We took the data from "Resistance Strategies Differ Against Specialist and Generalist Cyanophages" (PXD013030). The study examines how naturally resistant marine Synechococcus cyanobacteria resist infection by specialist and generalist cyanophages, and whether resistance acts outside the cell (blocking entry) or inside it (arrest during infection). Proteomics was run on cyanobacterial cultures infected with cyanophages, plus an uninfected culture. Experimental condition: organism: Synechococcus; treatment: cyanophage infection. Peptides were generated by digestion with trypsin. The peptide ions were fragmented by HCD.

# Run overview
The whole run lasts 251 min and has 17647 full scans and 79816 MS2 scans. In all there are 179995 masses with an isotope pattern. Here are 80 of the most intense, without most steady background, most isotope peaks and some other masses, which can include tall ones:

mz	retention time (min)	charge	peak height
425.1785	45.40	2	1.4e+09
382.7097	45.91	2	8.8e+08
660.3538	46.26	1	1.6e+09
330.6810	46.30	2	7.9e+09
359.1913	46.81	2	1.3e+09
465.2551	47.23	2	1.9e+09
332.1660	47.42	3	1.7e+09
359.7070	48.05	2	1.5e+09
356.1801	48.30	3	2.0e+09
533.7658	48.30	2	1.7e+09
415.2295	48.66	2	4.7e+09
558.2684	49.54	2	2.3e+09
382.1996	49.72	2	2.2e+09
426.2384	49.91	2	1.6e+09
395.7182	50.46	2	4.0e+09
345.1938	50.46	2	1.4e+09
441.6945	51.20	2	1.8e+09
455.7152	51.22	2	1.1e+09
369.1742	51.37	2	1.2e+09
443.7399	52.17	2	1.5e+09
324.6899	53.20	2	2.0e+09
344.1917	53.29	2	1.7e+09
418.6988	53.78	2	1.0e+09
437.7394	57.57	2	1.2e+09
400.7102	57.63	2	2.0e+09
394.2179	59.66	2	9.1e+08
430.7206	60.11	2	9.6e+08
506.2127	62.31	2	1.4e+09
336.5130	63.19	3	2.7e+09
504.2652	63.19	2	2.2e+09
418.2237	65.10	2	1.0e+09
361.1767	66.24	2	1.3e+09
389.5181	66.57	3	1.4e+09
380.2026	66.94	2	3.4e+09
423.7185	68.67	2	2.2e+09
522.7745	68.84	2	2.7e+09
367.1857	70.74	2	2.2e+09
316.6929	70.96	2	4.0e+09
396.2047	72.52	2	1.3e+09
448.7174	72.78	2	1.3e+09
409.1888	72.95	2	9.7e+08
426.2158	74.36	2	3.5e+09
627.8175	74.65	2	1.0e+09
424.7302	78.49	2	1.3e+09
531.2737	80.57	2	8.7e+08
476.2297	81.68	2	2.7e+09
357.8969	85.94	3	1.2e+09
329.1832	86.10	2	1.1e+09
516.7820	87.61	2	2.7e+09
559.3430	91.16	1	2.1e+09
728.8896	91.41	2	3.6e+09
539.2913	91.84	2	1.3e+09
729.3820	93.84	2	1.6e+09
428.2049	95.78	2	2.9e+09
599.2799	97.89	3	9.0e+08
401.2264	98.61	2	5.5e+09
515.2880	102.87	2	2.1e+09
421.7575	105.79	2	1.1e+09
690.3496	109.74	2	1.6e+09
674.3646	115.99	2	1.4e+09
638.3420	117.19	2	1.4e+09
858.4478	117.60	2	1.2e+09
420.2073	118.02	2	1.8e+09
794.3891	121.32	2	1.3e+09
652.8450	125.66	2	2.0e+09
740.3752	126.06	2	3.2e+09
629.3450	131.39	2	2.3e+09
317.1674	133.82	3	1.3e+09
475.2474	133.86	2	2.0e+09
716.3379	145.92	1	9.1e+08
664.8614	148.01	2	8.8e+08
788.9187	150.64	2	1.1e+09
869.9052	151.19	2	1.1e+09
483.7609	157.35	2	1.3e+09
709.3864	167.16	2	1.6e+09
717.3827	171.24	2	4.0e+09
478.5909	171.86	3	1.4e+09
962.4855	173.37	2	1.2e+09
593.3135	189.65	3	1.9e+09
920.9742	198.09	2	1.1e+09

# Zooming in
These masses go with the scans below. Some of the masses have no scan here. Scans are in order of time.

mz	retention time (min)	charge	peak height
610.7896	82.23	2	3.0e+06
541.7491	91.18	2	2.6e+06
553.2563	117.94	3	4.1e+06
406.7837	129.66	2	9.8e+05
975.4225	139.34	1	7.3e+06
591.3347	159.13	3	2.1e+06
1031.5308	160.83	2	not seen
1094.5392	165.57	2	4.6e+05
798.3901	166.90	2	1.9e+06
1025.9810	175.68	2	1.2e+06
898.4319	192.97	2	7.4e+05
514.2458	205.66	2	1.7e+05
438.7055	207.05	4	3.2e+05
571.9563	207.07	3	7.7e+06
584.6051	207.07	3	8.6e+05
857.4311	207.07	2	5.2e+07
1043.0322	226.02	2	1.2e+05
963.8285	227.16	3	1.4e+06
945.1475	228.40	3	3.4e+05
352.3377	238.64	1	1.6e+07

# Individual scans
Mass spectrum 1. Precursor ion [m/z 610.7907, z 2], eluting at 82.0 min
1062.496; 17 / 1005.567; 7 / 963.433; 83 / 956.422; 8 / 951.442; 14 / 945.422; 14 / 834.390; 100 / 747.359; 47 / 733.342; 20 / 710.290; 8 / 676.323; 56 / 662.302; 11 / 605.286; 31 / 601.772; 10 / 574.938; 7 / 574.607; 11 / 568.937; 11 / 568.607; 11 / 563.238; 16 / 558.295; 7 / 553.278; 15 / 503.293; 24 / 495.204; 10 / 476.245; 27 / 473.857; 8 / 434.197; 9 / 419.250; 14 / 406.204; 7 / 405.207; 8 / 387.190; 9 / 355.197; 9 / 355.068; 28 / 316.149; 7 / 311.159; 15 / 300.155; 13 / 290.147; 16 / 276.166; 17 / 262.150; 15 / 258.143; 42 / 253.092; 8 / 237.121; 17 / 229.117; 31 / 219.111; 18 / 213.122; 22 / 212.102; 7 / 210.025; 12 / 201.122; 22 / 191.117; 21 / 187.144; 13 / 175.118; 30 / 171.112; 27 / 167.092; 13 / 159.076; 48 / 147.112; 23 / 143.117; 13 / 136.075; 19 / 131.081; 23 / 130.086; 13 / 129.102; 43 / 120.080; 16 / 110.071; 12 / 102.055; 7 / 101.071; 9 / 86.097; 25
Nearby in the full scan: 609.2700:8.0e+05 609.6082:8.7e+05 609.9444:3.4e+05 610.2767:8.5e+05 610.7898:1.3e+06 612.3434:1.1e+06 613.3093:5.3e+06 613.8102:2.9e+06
Possible sequences: {"SAVESAAEAETR": "very strong"}
Fragment matches: 175.118 [y1 +R] | 276.166 [y2 +T] | 405.207 [y3 +E] | 476.245 [y4 +A] | 605.286 [y5 +E] | 676.323 [y6 +A] | 747.359 [y7 +A] | 834.390 [y8 +S] | 963.433 [y9 +E] | 1062.496 [y10 +V] | 159.076 [b2 +SA] | 258.143 [b3 +V] | 387.190 [b4 +E] | 131.081 [a2] | 143.117 [internal AV-CO] | 171.112 [internal AV] | 201.122 [internal VE-CO] | 229.117 [internal VE] | 300.155 [internal AVE] | 316.149 [internal VES] | 102.055 [imm E]

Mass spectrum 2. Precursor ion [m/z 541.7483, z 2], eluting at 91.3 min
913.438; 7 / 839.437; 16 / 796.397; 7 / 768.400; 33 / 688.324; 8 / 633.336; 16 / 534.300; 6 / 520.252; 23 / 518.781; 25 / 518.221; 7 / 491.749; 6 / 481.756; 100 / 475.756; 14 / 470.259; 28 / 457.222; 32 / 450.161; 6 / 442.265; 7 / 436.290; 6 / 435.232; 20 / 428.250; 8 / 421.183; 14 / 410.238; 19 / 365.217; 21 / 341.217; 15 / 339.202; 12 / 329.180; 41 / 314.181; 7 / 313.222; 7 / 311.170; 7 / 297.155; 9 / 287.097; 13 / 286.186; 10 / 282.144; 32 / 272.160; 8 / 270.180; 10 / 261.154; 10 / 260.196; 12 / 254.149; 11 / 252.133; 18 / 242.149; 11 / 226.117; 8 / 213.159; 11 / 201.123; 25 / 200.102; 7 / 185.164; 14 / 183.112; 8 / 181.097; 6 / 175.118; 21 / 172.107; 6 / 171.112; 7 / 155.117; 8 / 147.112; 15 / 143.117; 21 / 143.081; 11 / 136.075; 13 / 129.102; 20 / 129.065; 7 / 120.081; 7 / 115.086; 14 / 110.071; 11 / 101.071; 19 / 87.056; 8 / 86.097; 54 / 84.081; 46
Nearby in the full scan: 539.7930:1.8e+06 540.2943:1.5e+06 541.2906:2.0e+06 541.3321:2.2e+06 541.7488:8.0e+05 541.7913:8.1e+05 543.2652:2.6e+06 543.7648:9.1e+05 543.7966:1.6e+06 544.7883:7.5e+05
Possible sequences: {"N[+0.9840]GNYIVC[+57.0215]NK": "strong", "NGN[+0.9840]YIVC[+57.0215]NK": "very weak"}
The doubt is over which residue is modified.
Fragment matches (first sequence): 147.112 [y1 +K] | 261.154 [y2 +N] | 421.183 [y3 +C[+57.0215]] | 520.252 [y4 +V] | 633.336 [y5 +I] | 796.397 [y6 +Y] | 287.097 [b3 +N[+0.9840]GN] | 450.161 [b4 +Y] | 129.102 [y1-H2O] | 84.081 [imm K-NH3] | 86.097 [imm L/I] | 87.056 [imm N] | 136.075 [imm Y]

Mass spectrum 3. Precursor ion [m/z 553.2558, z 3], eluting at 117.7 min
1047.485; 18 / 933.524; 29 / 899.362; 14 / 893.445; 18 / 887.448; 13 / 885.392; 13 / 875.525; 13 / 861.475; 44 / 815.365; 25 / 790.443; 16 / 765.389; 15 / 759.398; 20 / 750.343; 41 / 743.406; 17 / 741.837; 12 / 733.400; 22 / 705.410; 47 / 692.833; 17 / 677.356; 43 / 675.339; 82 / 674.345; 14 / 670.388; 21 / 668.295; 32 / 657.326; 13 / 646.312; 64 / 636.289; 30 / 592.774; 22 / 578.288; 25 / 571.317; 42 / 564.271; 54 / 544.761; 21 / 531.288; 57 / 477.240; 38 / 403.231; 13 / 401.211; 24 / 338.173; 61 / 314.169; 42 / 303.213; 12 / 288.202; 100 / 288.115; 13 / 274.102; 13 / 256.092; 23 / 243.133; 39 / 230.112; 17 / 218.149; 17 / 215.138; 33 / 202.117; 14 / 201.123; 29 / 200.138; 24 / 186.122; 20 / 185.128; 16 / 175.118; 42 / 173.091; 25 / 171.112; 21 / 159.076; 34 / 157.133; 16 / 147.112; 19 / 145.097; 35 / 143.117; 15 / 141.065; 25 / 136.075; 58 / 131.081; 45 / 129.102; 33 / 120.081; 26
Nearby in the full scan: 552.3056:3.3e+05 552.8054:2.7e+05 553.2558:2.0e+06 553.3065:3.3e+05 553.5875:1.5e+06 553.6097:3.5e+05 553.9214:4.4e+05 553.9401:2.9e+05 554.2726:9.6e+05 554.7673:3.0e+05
Possible sequences: {"GTDLSHC[+57.0215]QLDGADLR": "very strong"}
Fragment matches: 175.118 [y1 +R] | 288.202 [y2 +L] | 403.231 [y3 +D] | 202.117 [y3++] | 531.288 [y5 +GA] | 646.312 [y6 +D] | 759.398 [y7 +L] | 887.448 [y8 +Q] | 1047.485 [y9 +C[+57.0215]] | 592.774 [y10++ +H] | 636.289 [y11++ +S] | 692.833 [y12++ +L] | 750.343 [y13++ +D] | 159.076 [b2 +GT] | 274.102 [b3 +D] | 899.362 [b8] | 741.837 [y13-NH3++] | 141.065 [b2-H2O] | 256.092 [b3-H2O] | 131.081 [a2]
Another precursor seems to contribute: IEALLSSASGR, 2+, precursor 552.31. Ions: 243.133 [b2] | 314.169 [b3] | 477.240 [y5] | 564.271 [y6] | 677.356 [y7] | 790.443 [y8] | 861.475 [y9]

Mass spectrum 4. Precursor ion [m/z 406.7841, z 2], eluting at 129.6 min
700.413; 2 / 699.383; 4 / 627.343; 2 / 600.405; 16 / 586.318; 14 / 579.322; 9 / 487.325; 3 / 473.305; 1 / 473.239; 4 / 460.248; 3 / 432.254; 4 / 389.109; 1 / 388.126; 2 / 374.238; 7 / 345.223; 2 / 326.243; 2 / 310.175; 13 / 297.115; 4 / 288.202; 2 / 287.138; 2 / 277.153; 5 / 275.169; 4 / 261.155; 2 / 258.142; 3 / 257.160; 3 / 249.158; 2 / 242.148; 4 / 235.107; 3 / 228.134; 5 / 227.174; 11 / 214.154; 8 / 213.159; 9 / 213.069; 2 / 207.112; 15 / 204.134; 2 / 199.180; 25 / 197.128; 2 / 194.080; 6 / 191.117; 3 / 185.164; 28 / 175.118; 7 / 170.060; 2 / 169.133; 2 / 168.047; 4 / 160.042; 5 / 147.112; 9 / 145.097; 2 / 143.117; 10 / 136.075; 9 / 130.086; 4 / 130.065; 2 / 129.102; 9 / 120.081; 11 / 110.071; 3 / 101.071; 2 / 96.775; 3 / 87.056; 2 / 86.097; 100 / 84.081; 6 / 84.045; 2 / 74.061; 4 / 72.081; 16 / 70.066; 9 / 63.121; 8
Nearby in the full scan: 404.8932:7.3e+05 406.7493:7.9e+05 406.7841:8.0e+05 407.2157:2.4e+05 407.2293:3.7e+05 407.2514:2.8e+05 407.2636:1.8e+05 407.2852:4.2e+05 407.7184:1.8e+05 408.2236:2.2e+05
Possible sequences: {"LVLLVQK": "strong"}
Fragment matches: 147.112 [y1 +K] | 275.169 [y2 +Q] | 374.238 [y3 +V] | 487.325 [y4 +L] | 600.405 [y5 +L] | 213.159 [b2 +LV] | 326.243 [b3 +L] | 129.102 [y1-H2O] | 130.086 [y1-NH3] | 257.160 [y2-H2O] | 258.142 [y2-NH3] | 185.164 [a2] | 199.180 [internal LL-CO] | 227.174 [internal LL] | 228.134 [internal VQ] | 72.081 [imm V] | 84.045 [imm Q-NH3] | 84.081 [imm K-NH3] | 86.097 [imm L/I] | 101.071 [imm Q]

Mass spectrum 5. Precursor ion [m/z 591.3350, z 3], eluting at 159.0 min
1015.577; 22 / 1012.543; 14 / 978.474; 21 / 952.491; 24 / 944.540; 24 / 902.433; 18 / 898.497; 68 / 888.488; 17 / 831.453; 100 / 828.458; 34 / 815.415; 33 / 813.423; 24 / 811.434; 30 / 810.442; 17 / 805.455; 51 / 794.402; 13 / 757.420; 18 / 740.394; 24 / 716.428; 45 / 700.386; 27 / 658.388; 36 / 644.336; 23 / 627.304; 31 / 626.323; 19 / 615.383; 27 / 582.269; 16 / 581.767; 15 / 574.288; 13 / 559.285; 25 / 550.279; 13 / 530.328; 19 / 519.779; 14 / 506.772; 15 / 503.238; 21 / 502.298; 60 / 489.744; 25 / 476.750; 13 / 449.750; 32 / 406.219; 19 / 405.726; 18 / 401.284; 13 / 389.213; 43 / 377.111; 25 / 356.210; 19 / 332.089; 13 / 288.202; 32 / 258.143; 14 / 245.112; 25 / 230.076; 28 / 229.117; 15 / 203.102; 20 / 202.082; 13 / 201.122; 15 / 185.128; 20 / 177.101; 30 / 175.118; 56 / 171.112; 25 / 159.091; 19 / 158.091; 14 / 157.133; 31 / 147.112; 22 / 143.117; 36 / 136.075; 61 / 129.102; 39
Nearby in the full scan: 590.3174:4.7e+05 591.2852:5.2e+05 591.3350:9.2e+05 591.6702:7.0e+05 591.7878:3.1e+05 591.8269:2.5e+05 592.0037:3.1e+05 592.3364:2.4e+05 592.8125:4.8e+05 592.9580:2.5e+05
Possible sequences: {"QTGK[+57.0215]TAIAIDTILNQK": "weak", "[+57.0215]-QTGKTAIAIDTILNQK": "very weak"}
The doubt is over which residue is modified.
Fragment matches (first sequence): 147.112 [y1 +K] | 389.213 [y3 +NQ] | 502.298 [y4 +L] | 615.383 [y5 +I] | 716.428 [y6 +T] | 831.453 [y7 +D] | 944.540 [y8 +I] | 1015.577 [y9 +A] | 644.336 [b6] | 757.420 [b7 +I] | 828.458 [b8 +A] | 129.102 [y1-H2O] | 258.143 [y2-NH3] | 626.323 [b6-H2O] | 627.304 [b6-NH3] | 740.394 [b7-NH3] | 810.442 [b8-H2O] | 811.434 [b8-NH3] | 405.726 [b8-H2O++] | 406.219 [b8-NH3++] | 519.779 [b10-H2O++]

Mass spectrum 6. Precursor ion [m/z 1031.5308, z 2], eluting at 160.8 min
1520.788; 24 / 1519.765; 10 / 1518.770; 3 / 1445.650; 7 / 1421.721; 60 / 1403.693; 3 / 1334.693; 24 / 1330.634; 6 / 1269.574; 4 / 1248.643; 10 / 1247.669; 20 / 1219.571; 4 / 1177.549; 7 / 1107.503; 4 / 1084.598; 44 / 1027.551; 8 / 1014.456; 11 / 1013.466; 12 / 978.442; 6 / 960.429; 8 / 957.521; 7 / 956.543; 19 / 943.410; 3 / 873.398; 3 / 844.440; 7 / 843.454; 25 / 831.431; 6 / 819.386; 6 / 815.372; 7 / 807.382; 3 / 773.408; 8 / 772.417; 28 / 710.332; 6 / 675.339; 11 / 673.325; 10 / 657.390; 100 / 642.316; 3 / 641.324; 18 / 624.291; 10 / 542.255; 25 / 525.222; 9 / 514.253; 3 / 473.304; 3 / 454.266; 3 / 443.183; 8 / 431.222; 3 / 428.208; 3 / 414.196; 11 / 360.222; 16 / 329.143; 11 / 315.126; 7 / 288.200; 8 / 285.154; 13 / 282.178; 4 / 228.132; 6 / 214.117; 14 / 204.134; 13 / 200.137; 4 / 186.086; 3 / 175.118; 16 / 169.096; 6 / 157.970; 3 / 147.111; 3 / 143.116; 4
Possible sequences: {"VNAEQVSSYGALADPSLK[+27.9949]GK": "strong"}
Fragment matches: 147.111 [y1 +K] | 204.134 [y2 +G] | 360.222 [y3 +K[+27.9949]] | 473.304 [y4 +L] | 657.390 [y6 +PS] | 772.417 [y7 +D] | 843.454 [y8 +A] | 956.543 [y9 +L] | 1084.598 [y11 +GA] | 1247.669 [y12 +Y] | 1334.693 [y13 +S] | 1421.721 [y14 +S] | 1520.788 [y15 +V] | 214.117 [b2 +VN] | 285.154 [b3 +A] | 414.196 [b4 +E] | 542.255 [b5 +Q] | 641.324 [b6 +V] | 978.442 [b9 +SSY] | 525.222 [b5-NH3] | 624.291 [b6-NH3] | 960.429 [b9-H2O] | 186.086 [internal NA] | 200.137 [internal QV-CO] | 228.132 [internal QV] | 315.126 [internal NAE] | 329.143 [internal AEQ] | 454.266 [internal PSLK[+27.9949]]

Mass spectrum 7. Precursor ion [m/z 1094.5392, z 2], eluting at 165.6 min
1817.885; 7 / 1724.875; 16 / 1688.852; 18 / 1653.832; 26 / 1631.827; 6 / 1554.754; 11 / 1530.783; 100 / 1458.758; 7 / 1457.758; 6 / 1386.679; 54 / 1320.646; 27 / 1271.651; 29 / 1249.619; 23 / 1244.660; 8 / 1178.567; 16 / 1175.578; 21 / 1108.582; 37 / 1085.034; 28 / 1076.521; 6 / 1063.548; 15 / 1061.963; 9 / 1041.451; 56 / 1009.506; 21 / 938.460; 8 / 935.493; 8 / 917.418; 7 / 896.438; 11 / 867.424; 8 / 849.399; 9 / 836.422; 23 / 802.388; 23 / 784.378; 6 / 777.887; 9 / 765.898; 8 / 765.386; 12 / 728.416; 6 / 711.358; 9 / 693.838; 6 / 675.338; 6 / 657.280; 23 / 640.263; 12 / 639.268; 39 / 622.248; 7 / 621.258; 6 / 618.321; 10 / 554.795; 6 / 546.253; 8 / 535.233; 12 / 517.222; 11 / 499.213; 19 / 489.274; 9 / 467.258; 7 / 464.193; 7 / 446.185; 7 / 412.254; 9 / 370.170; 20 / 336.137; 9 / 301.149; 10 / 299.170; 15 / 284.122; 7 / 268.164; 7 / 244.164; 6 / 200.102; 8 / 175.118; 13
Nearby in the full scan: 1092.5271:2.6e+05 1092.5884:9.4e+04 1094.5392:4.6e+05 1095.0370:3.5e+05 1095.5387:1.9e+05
Possible sequences: {"ALGGHFQGQLVYDPAVAQTSE": "very strong"}
Fragment matches: 336.137 [y3 +TSE] | 464.193 [y4 +Q] | 535.233 [y5 +A] | 802.388 [y8 +PAV] | 917.418 [y9 +D] | 299.170 [b4] | 711.358 [b7 +HFQ] | 896.438 [b9 +GQ] | 1009.506 [b10 +L] | 1108.582 [b11 +V] | 554.795 [b11++] | 1271.651 [b12 +Y] | 1386.679 [b13 +D] | 693.838 [b13++] | 1554.754 [b15 +PA] | 777.887 [b15++] | 1653.832 [b16 +V] | 1724.875 [b17 +A] | 446.185 [y4-H2O] | 517.222 [y5-H2O] | 784.378 [y8-H2O] | 268.164 [internal PAV] | 284.122 [internal DPA] | 301.149 [internal AQT] | 467.258 [internal PAVAQ]
Another precursor seems to contribute: PSGQEGTPLAADQVAFEQSVR, 2+, precursor 1094.04. Ions: 175.118 [y1] | 370.170 [b4] | 489.274 [y4] | 499.213 [b5] | 618.321 [y5] | 657.280 [b7] | 765.386 [y6] | 836.422 [y7] | 935.493 [y8] | 938.460 [b10] | 1063.548 [y9] | 1178.567 [y10] | 1249.619 [y11] | 1320.646 [y12] | 1530.783 [y14] | 1631.827 [y15] | 1688.852 [y16] | 1817.885 [y17]

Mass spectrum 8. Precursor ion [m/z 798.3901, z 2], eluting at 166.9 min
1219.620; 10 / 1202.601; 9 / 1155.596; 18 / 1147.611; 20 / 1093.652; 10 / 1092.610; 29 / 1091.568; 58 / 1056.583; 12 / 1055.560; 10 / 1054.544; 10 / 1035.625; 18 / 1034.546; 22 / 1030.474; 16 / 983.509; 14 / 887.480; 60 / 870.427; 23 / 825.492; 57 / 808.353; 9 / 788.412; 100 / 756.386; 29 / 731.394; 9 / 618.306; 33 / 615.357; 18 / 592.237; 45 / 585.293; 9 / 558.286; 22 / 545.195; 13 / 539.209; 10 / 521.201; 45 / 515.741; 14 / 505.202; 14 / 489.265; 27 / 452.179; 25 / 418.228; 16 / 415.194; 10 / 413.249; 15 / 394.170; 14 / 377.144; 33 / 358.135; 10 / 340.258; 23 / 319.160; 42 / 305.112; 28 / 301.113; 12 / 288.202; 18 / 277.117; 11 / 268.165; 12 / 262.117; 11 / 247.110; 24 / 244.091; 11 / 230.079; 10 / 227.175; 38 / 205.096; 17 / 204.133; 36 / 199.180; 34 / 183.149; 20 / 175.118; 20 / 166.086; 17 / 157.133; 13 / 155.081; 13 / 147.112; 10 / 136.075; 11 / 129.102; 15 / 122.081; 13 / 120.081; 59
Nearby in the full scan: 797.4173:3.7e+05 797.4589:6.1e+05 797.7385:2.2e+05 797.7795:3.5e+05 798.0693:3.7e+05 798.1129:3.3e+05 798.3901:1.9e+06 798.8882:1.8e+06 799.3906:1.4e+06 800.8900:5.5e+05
Possible sequences: {"FGGDQGFVGIEAVDGK": "very strong"}
Fragment matches: 147.112 [y1 +K] | 204.133 [y2 +G] | 319.160 [y3 +D] | 418.228 [y4 +V] | 489.265 [y5 +A] | 618.306 [y6 +E] | 731.394 [y7 +I] | 788.412 [y8 +G] | 887.480 [y9 +V] | 1034.546 [y10 +F] | 1091.568 [y11 +G] | 1219.620 [y12 +Q] | 205.096 [b2 +FG] | 262.117 [b3 +G] | 377.144 [b4 +D] | 505.202 [b5 +Q] | 808.353 [b8 +GFV] | 129.102 [y1-H2O] | 1202.601 [y12-NH3] | 545.195 [b6-NH3] | 244.091 [internal DQ] | 301.113 [internal GDQ] | 358.135 [internal GGDQ] | 120.081 [imm F]

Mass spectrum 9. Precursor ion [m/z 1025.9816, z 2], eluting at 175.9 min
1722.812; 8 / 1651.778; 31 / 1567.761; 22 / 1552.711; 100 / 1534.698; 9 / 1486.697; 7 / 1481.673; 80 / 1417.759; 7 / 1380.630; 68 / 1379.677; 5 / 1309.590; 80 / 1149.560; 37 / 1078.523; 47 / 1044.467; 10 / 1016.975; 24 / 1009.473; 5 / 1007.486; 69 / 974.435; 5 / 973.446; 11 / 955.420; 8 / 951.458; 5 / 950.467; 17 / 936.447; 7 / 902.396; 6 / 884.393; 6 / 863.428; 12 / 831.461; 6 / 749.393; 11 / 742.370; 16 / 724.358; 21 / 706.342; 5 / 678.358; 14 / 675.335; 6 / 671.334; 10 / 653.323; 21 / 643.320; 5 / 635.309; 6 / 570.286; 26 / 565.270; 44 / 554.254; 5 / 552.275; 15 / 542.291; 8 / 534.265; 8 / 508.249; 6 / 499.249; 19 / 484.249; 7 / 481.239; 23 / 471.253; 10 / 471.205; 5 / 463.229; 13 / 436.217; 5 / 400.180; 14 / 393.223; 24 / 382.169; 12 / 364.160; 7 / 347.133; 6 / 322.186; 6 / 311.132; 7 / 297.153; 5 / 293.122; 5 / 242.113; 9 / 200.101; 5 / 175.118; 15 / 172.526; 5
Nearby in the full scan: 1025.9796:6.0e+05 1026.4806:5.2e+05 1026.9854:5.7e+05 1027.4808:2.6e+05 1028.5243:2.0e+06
Possible sequences: {"GPSSAVATAC[+57.0215]AAGSNAIGDAFR": "very strong"}
Fragment matches: 175.118 [y1 +R] | 322.186 [y2 +F] | 393.223 [y3 +A] | 508.249 [y4 +D] | 565.270 [y5 +G] | 678.358 [y6 +I] | 749.393 [y7 +A] | 863.428 [y8 +N] | 950.467 [y9 +S] | 1007.486 [y10 +G] | 1078.523 [y11 +A] | 1149.560 [y12 +A] | 1309.590 [y13 +C[+57.0215]] | 1380.630 [y14 +A] | 1481.673 [y15 +T] | 1552.711 [y16 +A] | 1651.778 [y17 +V] | 1722.812 [y18 +A] | 242.113 [b3 +GPS] | 400.180 [b5 +SA] | 499.249 [b6 +V] | 570.286 [b7 +A] | 671.334 [b8 +T] | 742.370 [b9 +A] | 902.396 [b10 +C[+57.0215]] | 1044.467 [b12 +AA] | 1486.697 [b17] | 1534.698 [y16-H2O] | 311.132 [b4-H2O] | 382.169 [b5-H2O] | 481.239 [b6-H2O] | 552.275 [b7-H2O] | 653.323 [b8-H2O] | 724.358 [b9-H2O] | 884.393 [b10-H2O] | 955.420 [b11-H2O] | 471.253 [a6] | 542.291 [a7] | 1016.975 [p-H2O++] | 200.101 [internal AAG]

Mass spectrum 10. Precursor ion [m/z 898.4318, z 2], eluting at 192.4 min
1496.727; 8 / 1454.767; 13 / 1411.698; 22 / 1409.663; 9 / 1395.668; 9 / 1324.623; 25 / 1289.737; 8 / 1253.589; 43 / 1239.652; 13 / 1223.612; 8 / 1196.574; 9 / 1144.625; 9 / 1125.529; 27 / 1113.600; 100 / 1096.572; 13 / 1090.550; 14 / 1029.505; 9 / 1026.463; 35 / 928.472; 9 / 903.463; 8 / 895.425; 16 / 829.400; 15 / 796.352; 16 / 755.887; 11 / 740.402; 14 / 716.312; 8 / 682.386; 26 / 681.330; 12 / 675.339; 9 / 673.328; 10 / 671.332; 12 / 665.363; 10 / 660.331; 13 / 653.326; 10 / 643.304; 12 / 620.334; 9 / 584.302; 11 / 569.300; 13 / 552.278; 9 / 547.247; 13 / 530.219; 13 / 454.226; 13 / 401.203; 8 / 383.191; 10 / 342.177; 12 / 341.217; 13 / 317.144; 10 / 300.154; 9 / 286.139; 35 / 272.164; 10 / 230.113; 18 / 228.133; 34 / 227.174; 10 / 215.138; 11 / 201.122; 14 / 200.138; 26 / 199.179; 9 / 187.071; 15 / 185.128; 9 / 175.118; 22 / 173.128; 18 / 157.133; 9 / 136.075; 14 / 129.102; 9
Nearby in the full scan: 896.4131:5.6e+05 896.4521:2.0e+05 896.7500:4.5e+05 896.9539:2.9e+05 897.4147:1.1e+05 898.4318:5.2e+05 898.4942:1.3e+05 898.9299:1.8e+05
Possible sequences: {"DAITAAGAVMVDNSSAFR": "very strong"}
Fragment matches: 175.118 [y1 +R] | 681.330 [y6] | 796.352 [y7 +D] | 895.425 [y8 +V] | 1026.463 [y9 +M] | 1125.529 [y10 +V] | 1196.574 [y11 +A] | 1253.589 [y12 +G] | 1324.623 [y13 +A] | 1395.668 [y14 +A] | 1496.727 [y15 +T] | 187.071 [b2 +DA] | 300.154 [b3 +I] | 401.203 [b4 +T] | 671.332 [b8] | 383.191 [b4-H2O] | 454.226 [b5-H2O] | 653.326 [b8-H2O] | 272.164 [a3] | 228.133 [internal GAV]

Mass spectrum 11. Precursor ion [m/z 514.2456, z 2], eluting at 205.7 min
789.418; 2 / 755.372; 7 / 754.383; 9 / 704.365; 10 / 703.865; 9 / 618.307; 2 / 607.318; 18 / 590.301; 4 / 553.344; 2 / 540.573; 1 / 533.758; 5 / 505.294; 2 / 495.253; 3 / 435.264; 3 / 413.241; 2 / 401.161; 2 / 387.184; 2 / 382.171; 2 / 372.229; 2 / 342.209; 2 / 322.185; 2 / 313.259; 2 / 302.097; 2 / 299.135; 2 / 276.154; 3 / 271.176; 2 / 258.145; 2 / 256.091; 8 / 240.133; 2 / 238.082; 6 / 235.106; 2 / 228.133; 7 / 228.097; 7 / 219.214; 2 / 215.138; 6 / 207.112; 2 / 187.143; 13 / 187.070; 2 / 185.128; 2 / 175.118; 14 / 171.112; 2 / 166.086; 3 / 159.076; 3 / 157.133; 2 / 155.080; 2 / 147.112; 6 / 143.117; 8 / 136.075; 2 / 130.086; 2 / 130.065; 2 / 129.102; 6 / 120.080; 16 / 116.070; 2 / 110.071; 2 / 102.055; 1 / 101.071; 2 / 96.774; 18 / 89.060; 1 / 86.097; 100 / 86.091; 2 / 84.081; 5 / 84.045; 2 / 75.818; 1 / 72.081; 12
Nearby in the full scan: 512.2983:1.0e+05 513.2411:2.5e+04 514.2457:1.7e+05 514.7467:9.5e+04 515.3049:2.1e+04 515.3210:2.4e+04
Possible sequences: {"[+42.0106]-GSSFGDLFR": "very strong"}
Fragment matches: 175.118 [y1 +R] | 322.185 [y2 +F] | 435.264 [y3 +L] | 607.318 [y5 +GD] | 754.383 [y6 +F] | 187.070 [b2 +[+42.0106]-GS] | 256.091 [b3-H2O] | 159.076 [a2] | 207.112 [internal SF-CO] | 235.106 [internal SF] | 86.097 [imm L/I] | 120.080 [imm F]

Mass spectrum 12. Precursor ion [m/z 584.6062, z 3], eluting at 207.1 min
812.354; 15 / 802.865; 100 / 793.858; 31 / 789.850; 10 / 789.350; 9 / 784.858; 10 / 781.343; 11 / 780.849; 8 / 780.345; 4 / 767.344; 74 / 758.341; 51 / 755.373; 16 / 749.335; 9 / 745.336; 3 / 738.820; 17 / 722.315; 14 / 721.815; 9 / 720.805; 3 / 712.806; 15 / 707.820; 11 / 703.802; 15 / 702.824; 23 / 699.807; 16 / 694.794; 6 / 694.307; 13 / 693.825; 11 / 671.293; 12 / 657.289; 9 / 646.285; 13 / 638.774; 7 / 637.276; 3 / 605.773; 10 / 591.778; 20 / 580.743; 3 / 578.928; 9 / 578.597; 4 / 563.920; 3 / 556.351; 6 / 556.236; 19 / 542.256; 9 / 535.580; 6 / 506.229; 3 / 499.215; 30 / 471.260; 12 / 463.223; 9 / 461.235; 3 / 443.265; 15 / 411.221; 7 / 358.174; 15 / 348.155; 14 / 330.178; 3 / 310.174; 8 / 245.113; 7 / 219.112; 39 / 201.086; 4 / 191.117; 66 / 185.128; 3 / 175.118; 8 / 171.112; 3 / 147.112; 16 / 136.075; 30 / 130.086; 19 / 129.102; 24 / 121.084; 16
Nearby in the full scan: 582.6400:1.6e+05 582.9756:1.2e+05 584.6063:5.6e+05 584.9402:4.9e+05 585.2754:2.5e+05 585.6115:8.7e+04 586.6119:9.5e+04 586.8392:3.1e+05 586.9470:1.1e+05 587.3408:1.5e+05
Possible sequences: {"FAELIQAADNVMTYK with a potassium ion in place of a proton (+37.956 Da); the site is not settled": "strong"}
Fragment matches: 147.112 [y1 +K] | 310.174 [y2 +Y] | 411.221 [y3 +T] | 542.256 [y4 +M] | 755.373 [y6 +NV] | 646.285 [y11++] | 702.824 [y12++ +L] | 767.344 [y13++ +E] | 802.865 [y14++ +A] | 535.580 [y14+++] | 219.112 [b2 +FA] | 348.155 [b3 +E] | 461.235 [b4 +L] | 129.102 [y1-H2O] | 130.086 [y1-NH3] | 580.743 [y10-H2O++] | 637.276 [y11-H2O++] | 693.825 [y12-H2O++] | 694.307 [y12-NH3++] | 758.341 [y13-H2O++] | 793.858 [y14-H2O++] | 191.117 [a2] | 578.597 [p-H2O+++] | 578.928 [p-NH3+++] | 201.086 [internal AE] | 136.075 [imm Y]

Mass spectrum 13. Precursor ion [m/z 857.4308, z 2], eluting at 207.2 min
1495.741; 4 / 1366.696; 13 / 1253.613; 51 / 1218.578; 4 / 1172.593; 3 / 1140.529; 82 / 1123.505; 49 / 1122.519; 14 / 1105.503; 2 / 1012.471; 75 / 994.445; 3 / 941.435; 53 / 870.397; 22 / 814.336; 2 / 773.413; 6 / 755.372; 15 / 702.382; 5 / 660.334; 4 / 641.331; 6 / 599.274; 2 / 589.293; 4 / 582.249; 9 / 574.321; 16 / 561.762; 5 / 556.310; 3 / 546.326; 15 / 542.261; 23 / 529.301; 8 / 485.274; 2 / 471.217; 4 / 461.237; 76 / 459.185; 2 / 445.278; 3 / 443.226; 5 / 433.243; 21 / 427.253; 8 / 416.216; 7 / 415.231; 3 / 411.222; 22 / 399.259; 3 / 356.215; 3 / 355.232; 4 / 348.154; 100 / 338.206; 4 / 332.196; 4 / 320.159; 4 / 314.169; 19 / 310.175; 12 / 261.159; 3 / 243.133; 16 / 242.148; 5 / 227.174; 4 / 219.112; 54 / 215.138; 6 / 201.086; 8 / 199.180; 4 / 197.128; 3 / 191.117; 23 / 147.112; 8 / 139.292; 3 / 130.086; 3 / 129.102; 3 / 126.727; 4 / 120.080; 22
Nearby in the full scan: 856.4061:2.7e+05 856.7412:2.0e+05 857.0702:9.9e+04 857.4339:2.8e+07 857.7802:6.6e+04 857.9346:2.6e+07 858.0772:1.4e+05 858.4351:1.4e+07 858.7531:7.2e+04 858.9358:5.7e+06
Relative to scan 12, this peptide measures about 37.95 Da lighter. The peaks in common include scan 12's b2, b3, b4, y1, y2, y3, y4 and y6.
Possible sequences: {"FAELIQAADNVMTYK": "very strong"}
Fragment matches: 147.112 [y1 +K] | 310.175 [y2 +Y] | 411.222 [y3 +T] | 542.261 [y4 +M] | 641.331 [y5 +V] | 755.372 [y6 +N] | 870.397 [y7 +D] | 941.435 [y8 +A] | 471.217 [y8++] | 1012.471 [y9 +A] | 1140.529 [y10 +Q] | 1253.613 [y11 +I] | 1366.696 [y12 +L] | 1495.741 [y13 +E] | 219.112 [b2 +FA] | 348.154 [b3 +E] | 461.237 [b4 +L] | 574.321 [b5 +I] | 702.382 [b6 +Q] | 773.413 [b7 +A] | 1172.593 [b11] | 129.102 [y1-H2O] | 130.086 [y1-NH3] | 1122.519 [y10-H2O] | 1123.505 [y10-NH3] | 561.762 [y10-H2O++] | 443.226 [b4-H2O] | 556.310 [b5-H2O] | 191.117 [a2] | 320.159 [a3] | 433.243 [a4] | 546.326 [a5] | 199.180 [internal LI-CO] | 201.086 [internal AE] | 215.138 [internal EL-CO] | 227.174 [internal LI] | 242.148 [internal IQ] | 243.133 [internal EL] | 314.169 [internal AEL] | 338.206 [internal ELI-H2O] | 355.232 [internal LIQ] | 356.215 [internal ELI] | 427.253 [internal AELI] | 120.080 [imm F]

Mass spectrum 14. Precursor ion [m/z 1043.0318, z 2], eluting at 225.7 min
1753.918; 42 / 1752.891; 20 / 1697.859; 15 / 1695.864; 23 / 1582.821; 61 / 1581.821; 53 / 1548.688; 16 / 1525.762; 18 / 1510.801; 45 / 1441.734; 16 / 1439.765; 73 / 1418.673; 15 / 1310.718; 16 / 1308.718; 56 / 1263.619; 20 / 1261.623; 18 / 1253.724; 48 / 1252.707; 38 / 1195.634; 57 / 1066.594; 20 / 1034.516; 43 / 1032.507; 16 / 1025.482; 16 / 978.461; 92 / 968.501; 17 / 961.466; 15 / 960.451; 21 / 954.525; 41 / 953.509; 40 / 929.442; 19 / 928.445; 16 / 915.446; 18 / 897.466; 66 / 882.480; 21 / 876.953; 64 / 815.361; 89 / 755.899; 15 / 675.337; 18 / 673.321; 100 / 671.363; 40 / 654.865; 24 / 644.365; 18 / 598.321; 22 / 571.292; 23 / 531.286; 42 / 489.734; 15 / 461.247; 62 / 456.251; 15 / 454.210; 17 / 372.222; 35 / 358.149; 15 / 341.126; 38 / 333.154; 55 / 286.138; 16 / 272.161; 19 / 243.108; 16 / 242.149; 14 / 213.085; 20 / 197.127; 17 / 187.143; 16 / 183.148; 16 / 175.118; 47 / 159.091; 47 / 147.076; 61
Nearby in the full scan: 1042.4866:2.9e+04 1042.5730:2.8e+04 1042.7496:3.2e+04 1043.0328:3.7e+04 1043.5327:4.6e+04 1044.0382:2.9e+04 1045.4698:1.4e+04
Possible sequences: {"RLGELNAQALELMAANGWQ": "very strong"}
Fragment matches: 147.076 [y1 +Q] | 333.154 [y2 +W] | 456.251 [b4] | 882.480 [b8] | 953.509 [b9 +A] | 1066.594 [b10 +L] | 1195.634 [b11 +E] | 598.321 [b11++] | 1308.718 [b12 +L] | 654.865 [b12++] | 1439.765 [b13 +M] | 1510.801 [b14 +A] | 755.899 [b14++] | 1581.821 [b15 +A] | 1695.864 [b16 +N] | 1752.891 [b17 +G] | 876.953 [b17++] | 961.466 [b18-NH3++] | 1034.516 [p-NH3++] | 243.108 [internal ANG] | 358.149 [internal NGW] | 159.091 [imm W] | 1582.821 [b15 isotope]

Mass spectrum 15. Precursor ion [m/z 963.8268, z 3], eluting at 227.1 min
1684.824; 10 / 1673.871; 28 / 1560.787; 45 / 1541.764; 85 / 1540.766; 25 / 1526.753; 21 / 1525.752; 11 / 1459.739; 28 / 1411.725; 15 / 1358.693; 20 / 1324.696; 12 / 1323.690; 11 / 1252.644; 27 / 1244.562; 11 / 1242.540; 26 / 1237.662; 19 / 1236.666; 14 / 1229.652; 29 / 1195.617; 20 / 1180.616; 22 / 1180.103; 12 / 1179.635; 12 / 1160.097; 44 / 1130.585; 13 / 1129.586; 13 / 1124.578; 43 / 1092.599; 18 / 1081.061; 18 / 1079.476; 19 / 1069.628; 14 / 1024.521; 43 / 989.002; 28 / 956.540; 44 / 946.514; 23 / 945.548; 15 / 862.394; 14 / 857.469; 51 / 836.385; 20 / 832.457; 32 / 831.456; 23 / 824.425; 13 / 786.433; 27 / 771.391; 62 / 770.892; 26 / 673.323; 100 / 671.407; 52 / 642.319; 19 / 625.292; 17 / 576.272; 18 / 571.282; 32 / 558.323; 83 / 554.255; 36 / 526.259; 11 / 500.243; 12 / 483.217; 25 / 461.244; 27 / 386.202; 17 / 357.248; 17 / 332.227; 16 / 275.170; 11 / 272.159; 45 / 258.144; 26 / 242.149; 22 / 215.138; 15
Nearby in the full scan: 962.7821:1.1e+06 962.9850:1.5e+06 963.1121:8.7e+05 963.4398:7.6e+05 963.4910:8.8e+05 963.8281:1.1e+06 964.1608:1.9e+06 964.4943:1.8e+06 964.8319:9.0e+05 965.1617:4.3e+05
Possible sequences: {"SGLQNAASIAGM[+15.9949]VLTTEC[+57.0215]IVADLPEK[+57.0215]K": "moderate"}
Fragment matches: 332.227 [y2 +K[+57.0215]K] | 558.323 [y4 +PE] | 671.407 [y5 +L] | 786.433 [y6 +D] | 857.469 [y7 +A] | 956.540 [y8 +V] | 1069.628 [y9 +I] | 1229.652 [y10 +C[+57.0215]] | 1358.693 [y11 +E] | 1459.739 [y12 +T] | 1560.787 [y13 +T] | 1673.871 [y14 +L] | 989.002 [y17++ +GM[+15.9949]V] | 1024.521 [y18++ +A] | 1081.061 [y19++ +I] | 1124.578 [y20++ +S] | 1160.097 [y21++ +A] | 1195.617 [y22++ +A] | 1252.644 [y23++ +N] | 258.144 [b3 +SGL] | 386.202 [b4 +Q] | 500.243 [b5 +N] | 571.282 [b6 +A] | 642.319 [b7 +A] | 483.217 [b5-NH3] | 554.255 [b6-NH3] | 625.292 [b7-NH3] | 824.425 [b9-H2O] | 215.138 [internal LT] | 242.149 [internal LQ] | 272.159 [internal ASI] | 461.244 [internal M[+15.9949]VLT]

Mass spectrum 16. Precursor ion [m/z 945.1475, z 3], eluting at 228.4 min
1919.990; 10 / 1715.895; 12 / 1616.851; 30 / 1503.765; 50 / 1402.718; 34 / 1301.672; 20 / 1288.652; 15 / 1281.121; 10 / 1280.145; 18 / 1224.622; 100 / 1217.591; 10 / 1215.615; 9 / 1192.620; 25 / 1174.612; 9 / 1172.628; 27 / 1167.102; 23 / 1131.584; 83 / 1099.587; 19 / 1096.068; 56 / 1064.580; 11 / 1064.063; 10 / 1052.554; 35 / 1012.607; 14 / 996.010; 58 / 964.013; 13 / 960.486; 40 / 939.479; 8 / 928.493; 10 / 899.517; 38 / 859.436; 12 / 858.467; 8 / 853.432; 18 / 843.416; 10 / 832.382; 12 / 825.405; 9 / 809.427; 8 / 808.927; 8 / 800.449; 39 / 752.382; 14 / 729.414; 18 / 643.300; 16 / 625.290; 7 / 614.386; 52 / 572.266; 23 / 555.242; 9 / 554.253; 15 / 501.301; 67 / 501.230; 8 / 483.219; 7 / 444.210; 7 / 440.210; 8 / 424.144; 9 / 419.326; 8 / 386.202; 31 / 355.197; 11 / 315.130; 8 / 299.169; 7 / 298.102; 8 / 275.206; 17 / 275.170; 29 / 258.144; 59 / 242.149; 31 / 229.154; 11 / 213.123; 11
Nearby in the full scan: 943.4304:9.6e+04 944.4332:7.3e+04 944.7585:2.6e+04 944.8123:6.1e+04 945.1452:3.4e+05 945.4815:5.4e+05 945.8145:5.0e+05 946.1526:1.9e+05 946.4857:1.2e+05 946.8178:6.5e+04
Possible sequences: {"SGLQN[+0.9840]AASIAGM[+15.9949]VLTTEC[+57.0215]IVADLPEKK": "very strong"}
Fragment matches: 275.206 [y2 +KK] | 501.301 [y4 +PE] | 614.386 [y5 +L] | 729.414 [y6 +D] | 800.449 [y7 +A] | 899.517 [y8 +V] | 1012.607 [y9 +I] | 1172.628 [y10 +C[+57.0215]] | 1301.672 [y11 +E] | 1402.718 [y12 +T] | 1503.765 [y13 +T] | 752.382 [y13++] | 1616.851 [y14 +L] | 808.927 [y14++] | 1715.895 [y15 +V] | 858.467 [y15++] | 1919.990 [y17 +GM[+15.9949]] | 960.486 [y17++] | 996.010 [y18++ +A] | 1052.554 [y19++ +I] | 1096.068 [y20++ +S] | 1131.584 [y21++ +A] | 1167.102 [y22++ +A] | 1224.622 [y23++ +N[+0.9840]] | 1288.652 [y24++ +Q] | 859.436 [y24+++] | 258.144 [b3 +SGL] | 386.202 [b4 +Q] | 501.230 [b5 +N[+0.9840]] | 572.266 [b6 +A] | 643.300 [b7 +A] | 843.416 [b9 +SI] | 1217.591 [b13] | 242.149 [y4-H2O++] | 928.493 [y17-CH4SO++] | 964.013 [y18-CH4SO++] | 1064.063 [y20-CH4SO++] | 1099.587 [y21-CH4SO++] | 1192.620 [y23-CH4SO++] | 1215.615 [y23-H2O++] | 1280.145 [y24-NH3++] | 483.219 [b5-H2O] | 554.253 [b6-H2O] | 555.242 [b6-NH3] | 625.290 [b7-H2O] | 825.405 [b9-H2O] | 939.479 [p-NH3+++] | 299.169 [internal GLQ] | 315.130 [internal QN[+0.9840]A] | 355.197 [internal PEK] | 809.427 [y14++ isotope]

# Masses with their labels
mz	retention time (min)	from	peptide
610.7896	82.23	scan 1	SAVESAAEAETR
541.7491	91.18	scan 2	N[+0.9840]GNYIVC[+57.0215]NK (site uncertain)
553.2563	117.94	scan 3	GTDLSHC[+57.0215]QLDGADLR
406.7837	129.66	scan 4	LVLLVQK
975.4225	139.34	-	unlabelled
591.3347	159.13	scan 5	QTGK[+57.0215]TAIAIDTILNQK (uncertain)
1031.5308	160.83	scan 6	VNAEQVSSYGALADPSLK[+27.9949]GK
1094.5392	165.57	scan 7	ALGGHFQGQLVYDPAVAQTSE
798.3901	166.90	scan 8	FGGDQGFVGIEAVDGK
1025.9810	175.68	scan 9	GPSSAVATAC[+57.0215]AAGSNAIGDAFR
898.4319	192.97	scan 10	DAITAAGAVMVDNSSAFR
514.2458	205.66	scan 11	[+42.0106]-GSSFGDLFR
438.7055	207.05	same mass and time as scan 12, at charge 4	FAELIQAADNVMTYK with a potassium ion in place of a proton (+37.956 Da) (unlocalised)
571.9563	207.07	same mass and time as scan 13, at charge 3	FAELIQAADNVMTYK
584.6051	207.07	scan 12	FAELIQAADNVMTYK with a potassium ion in place of a proton (+37.956 Da); the site is not settled
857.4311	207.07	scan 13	FAELIQAADNVMTYK
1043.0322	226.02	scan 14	RLGELNAQALELMAANGWQ
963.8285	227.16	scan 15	SGLQNAASIAGM[+15.9949]VLTTEC[+57.0215]IVADLPEK[+57.0215]K (uncertain)
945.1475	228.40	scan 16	SGLQN[+0.9840]AASIAGM[+15.9949]VLTTEC[+57.0215]IVADLPEKK
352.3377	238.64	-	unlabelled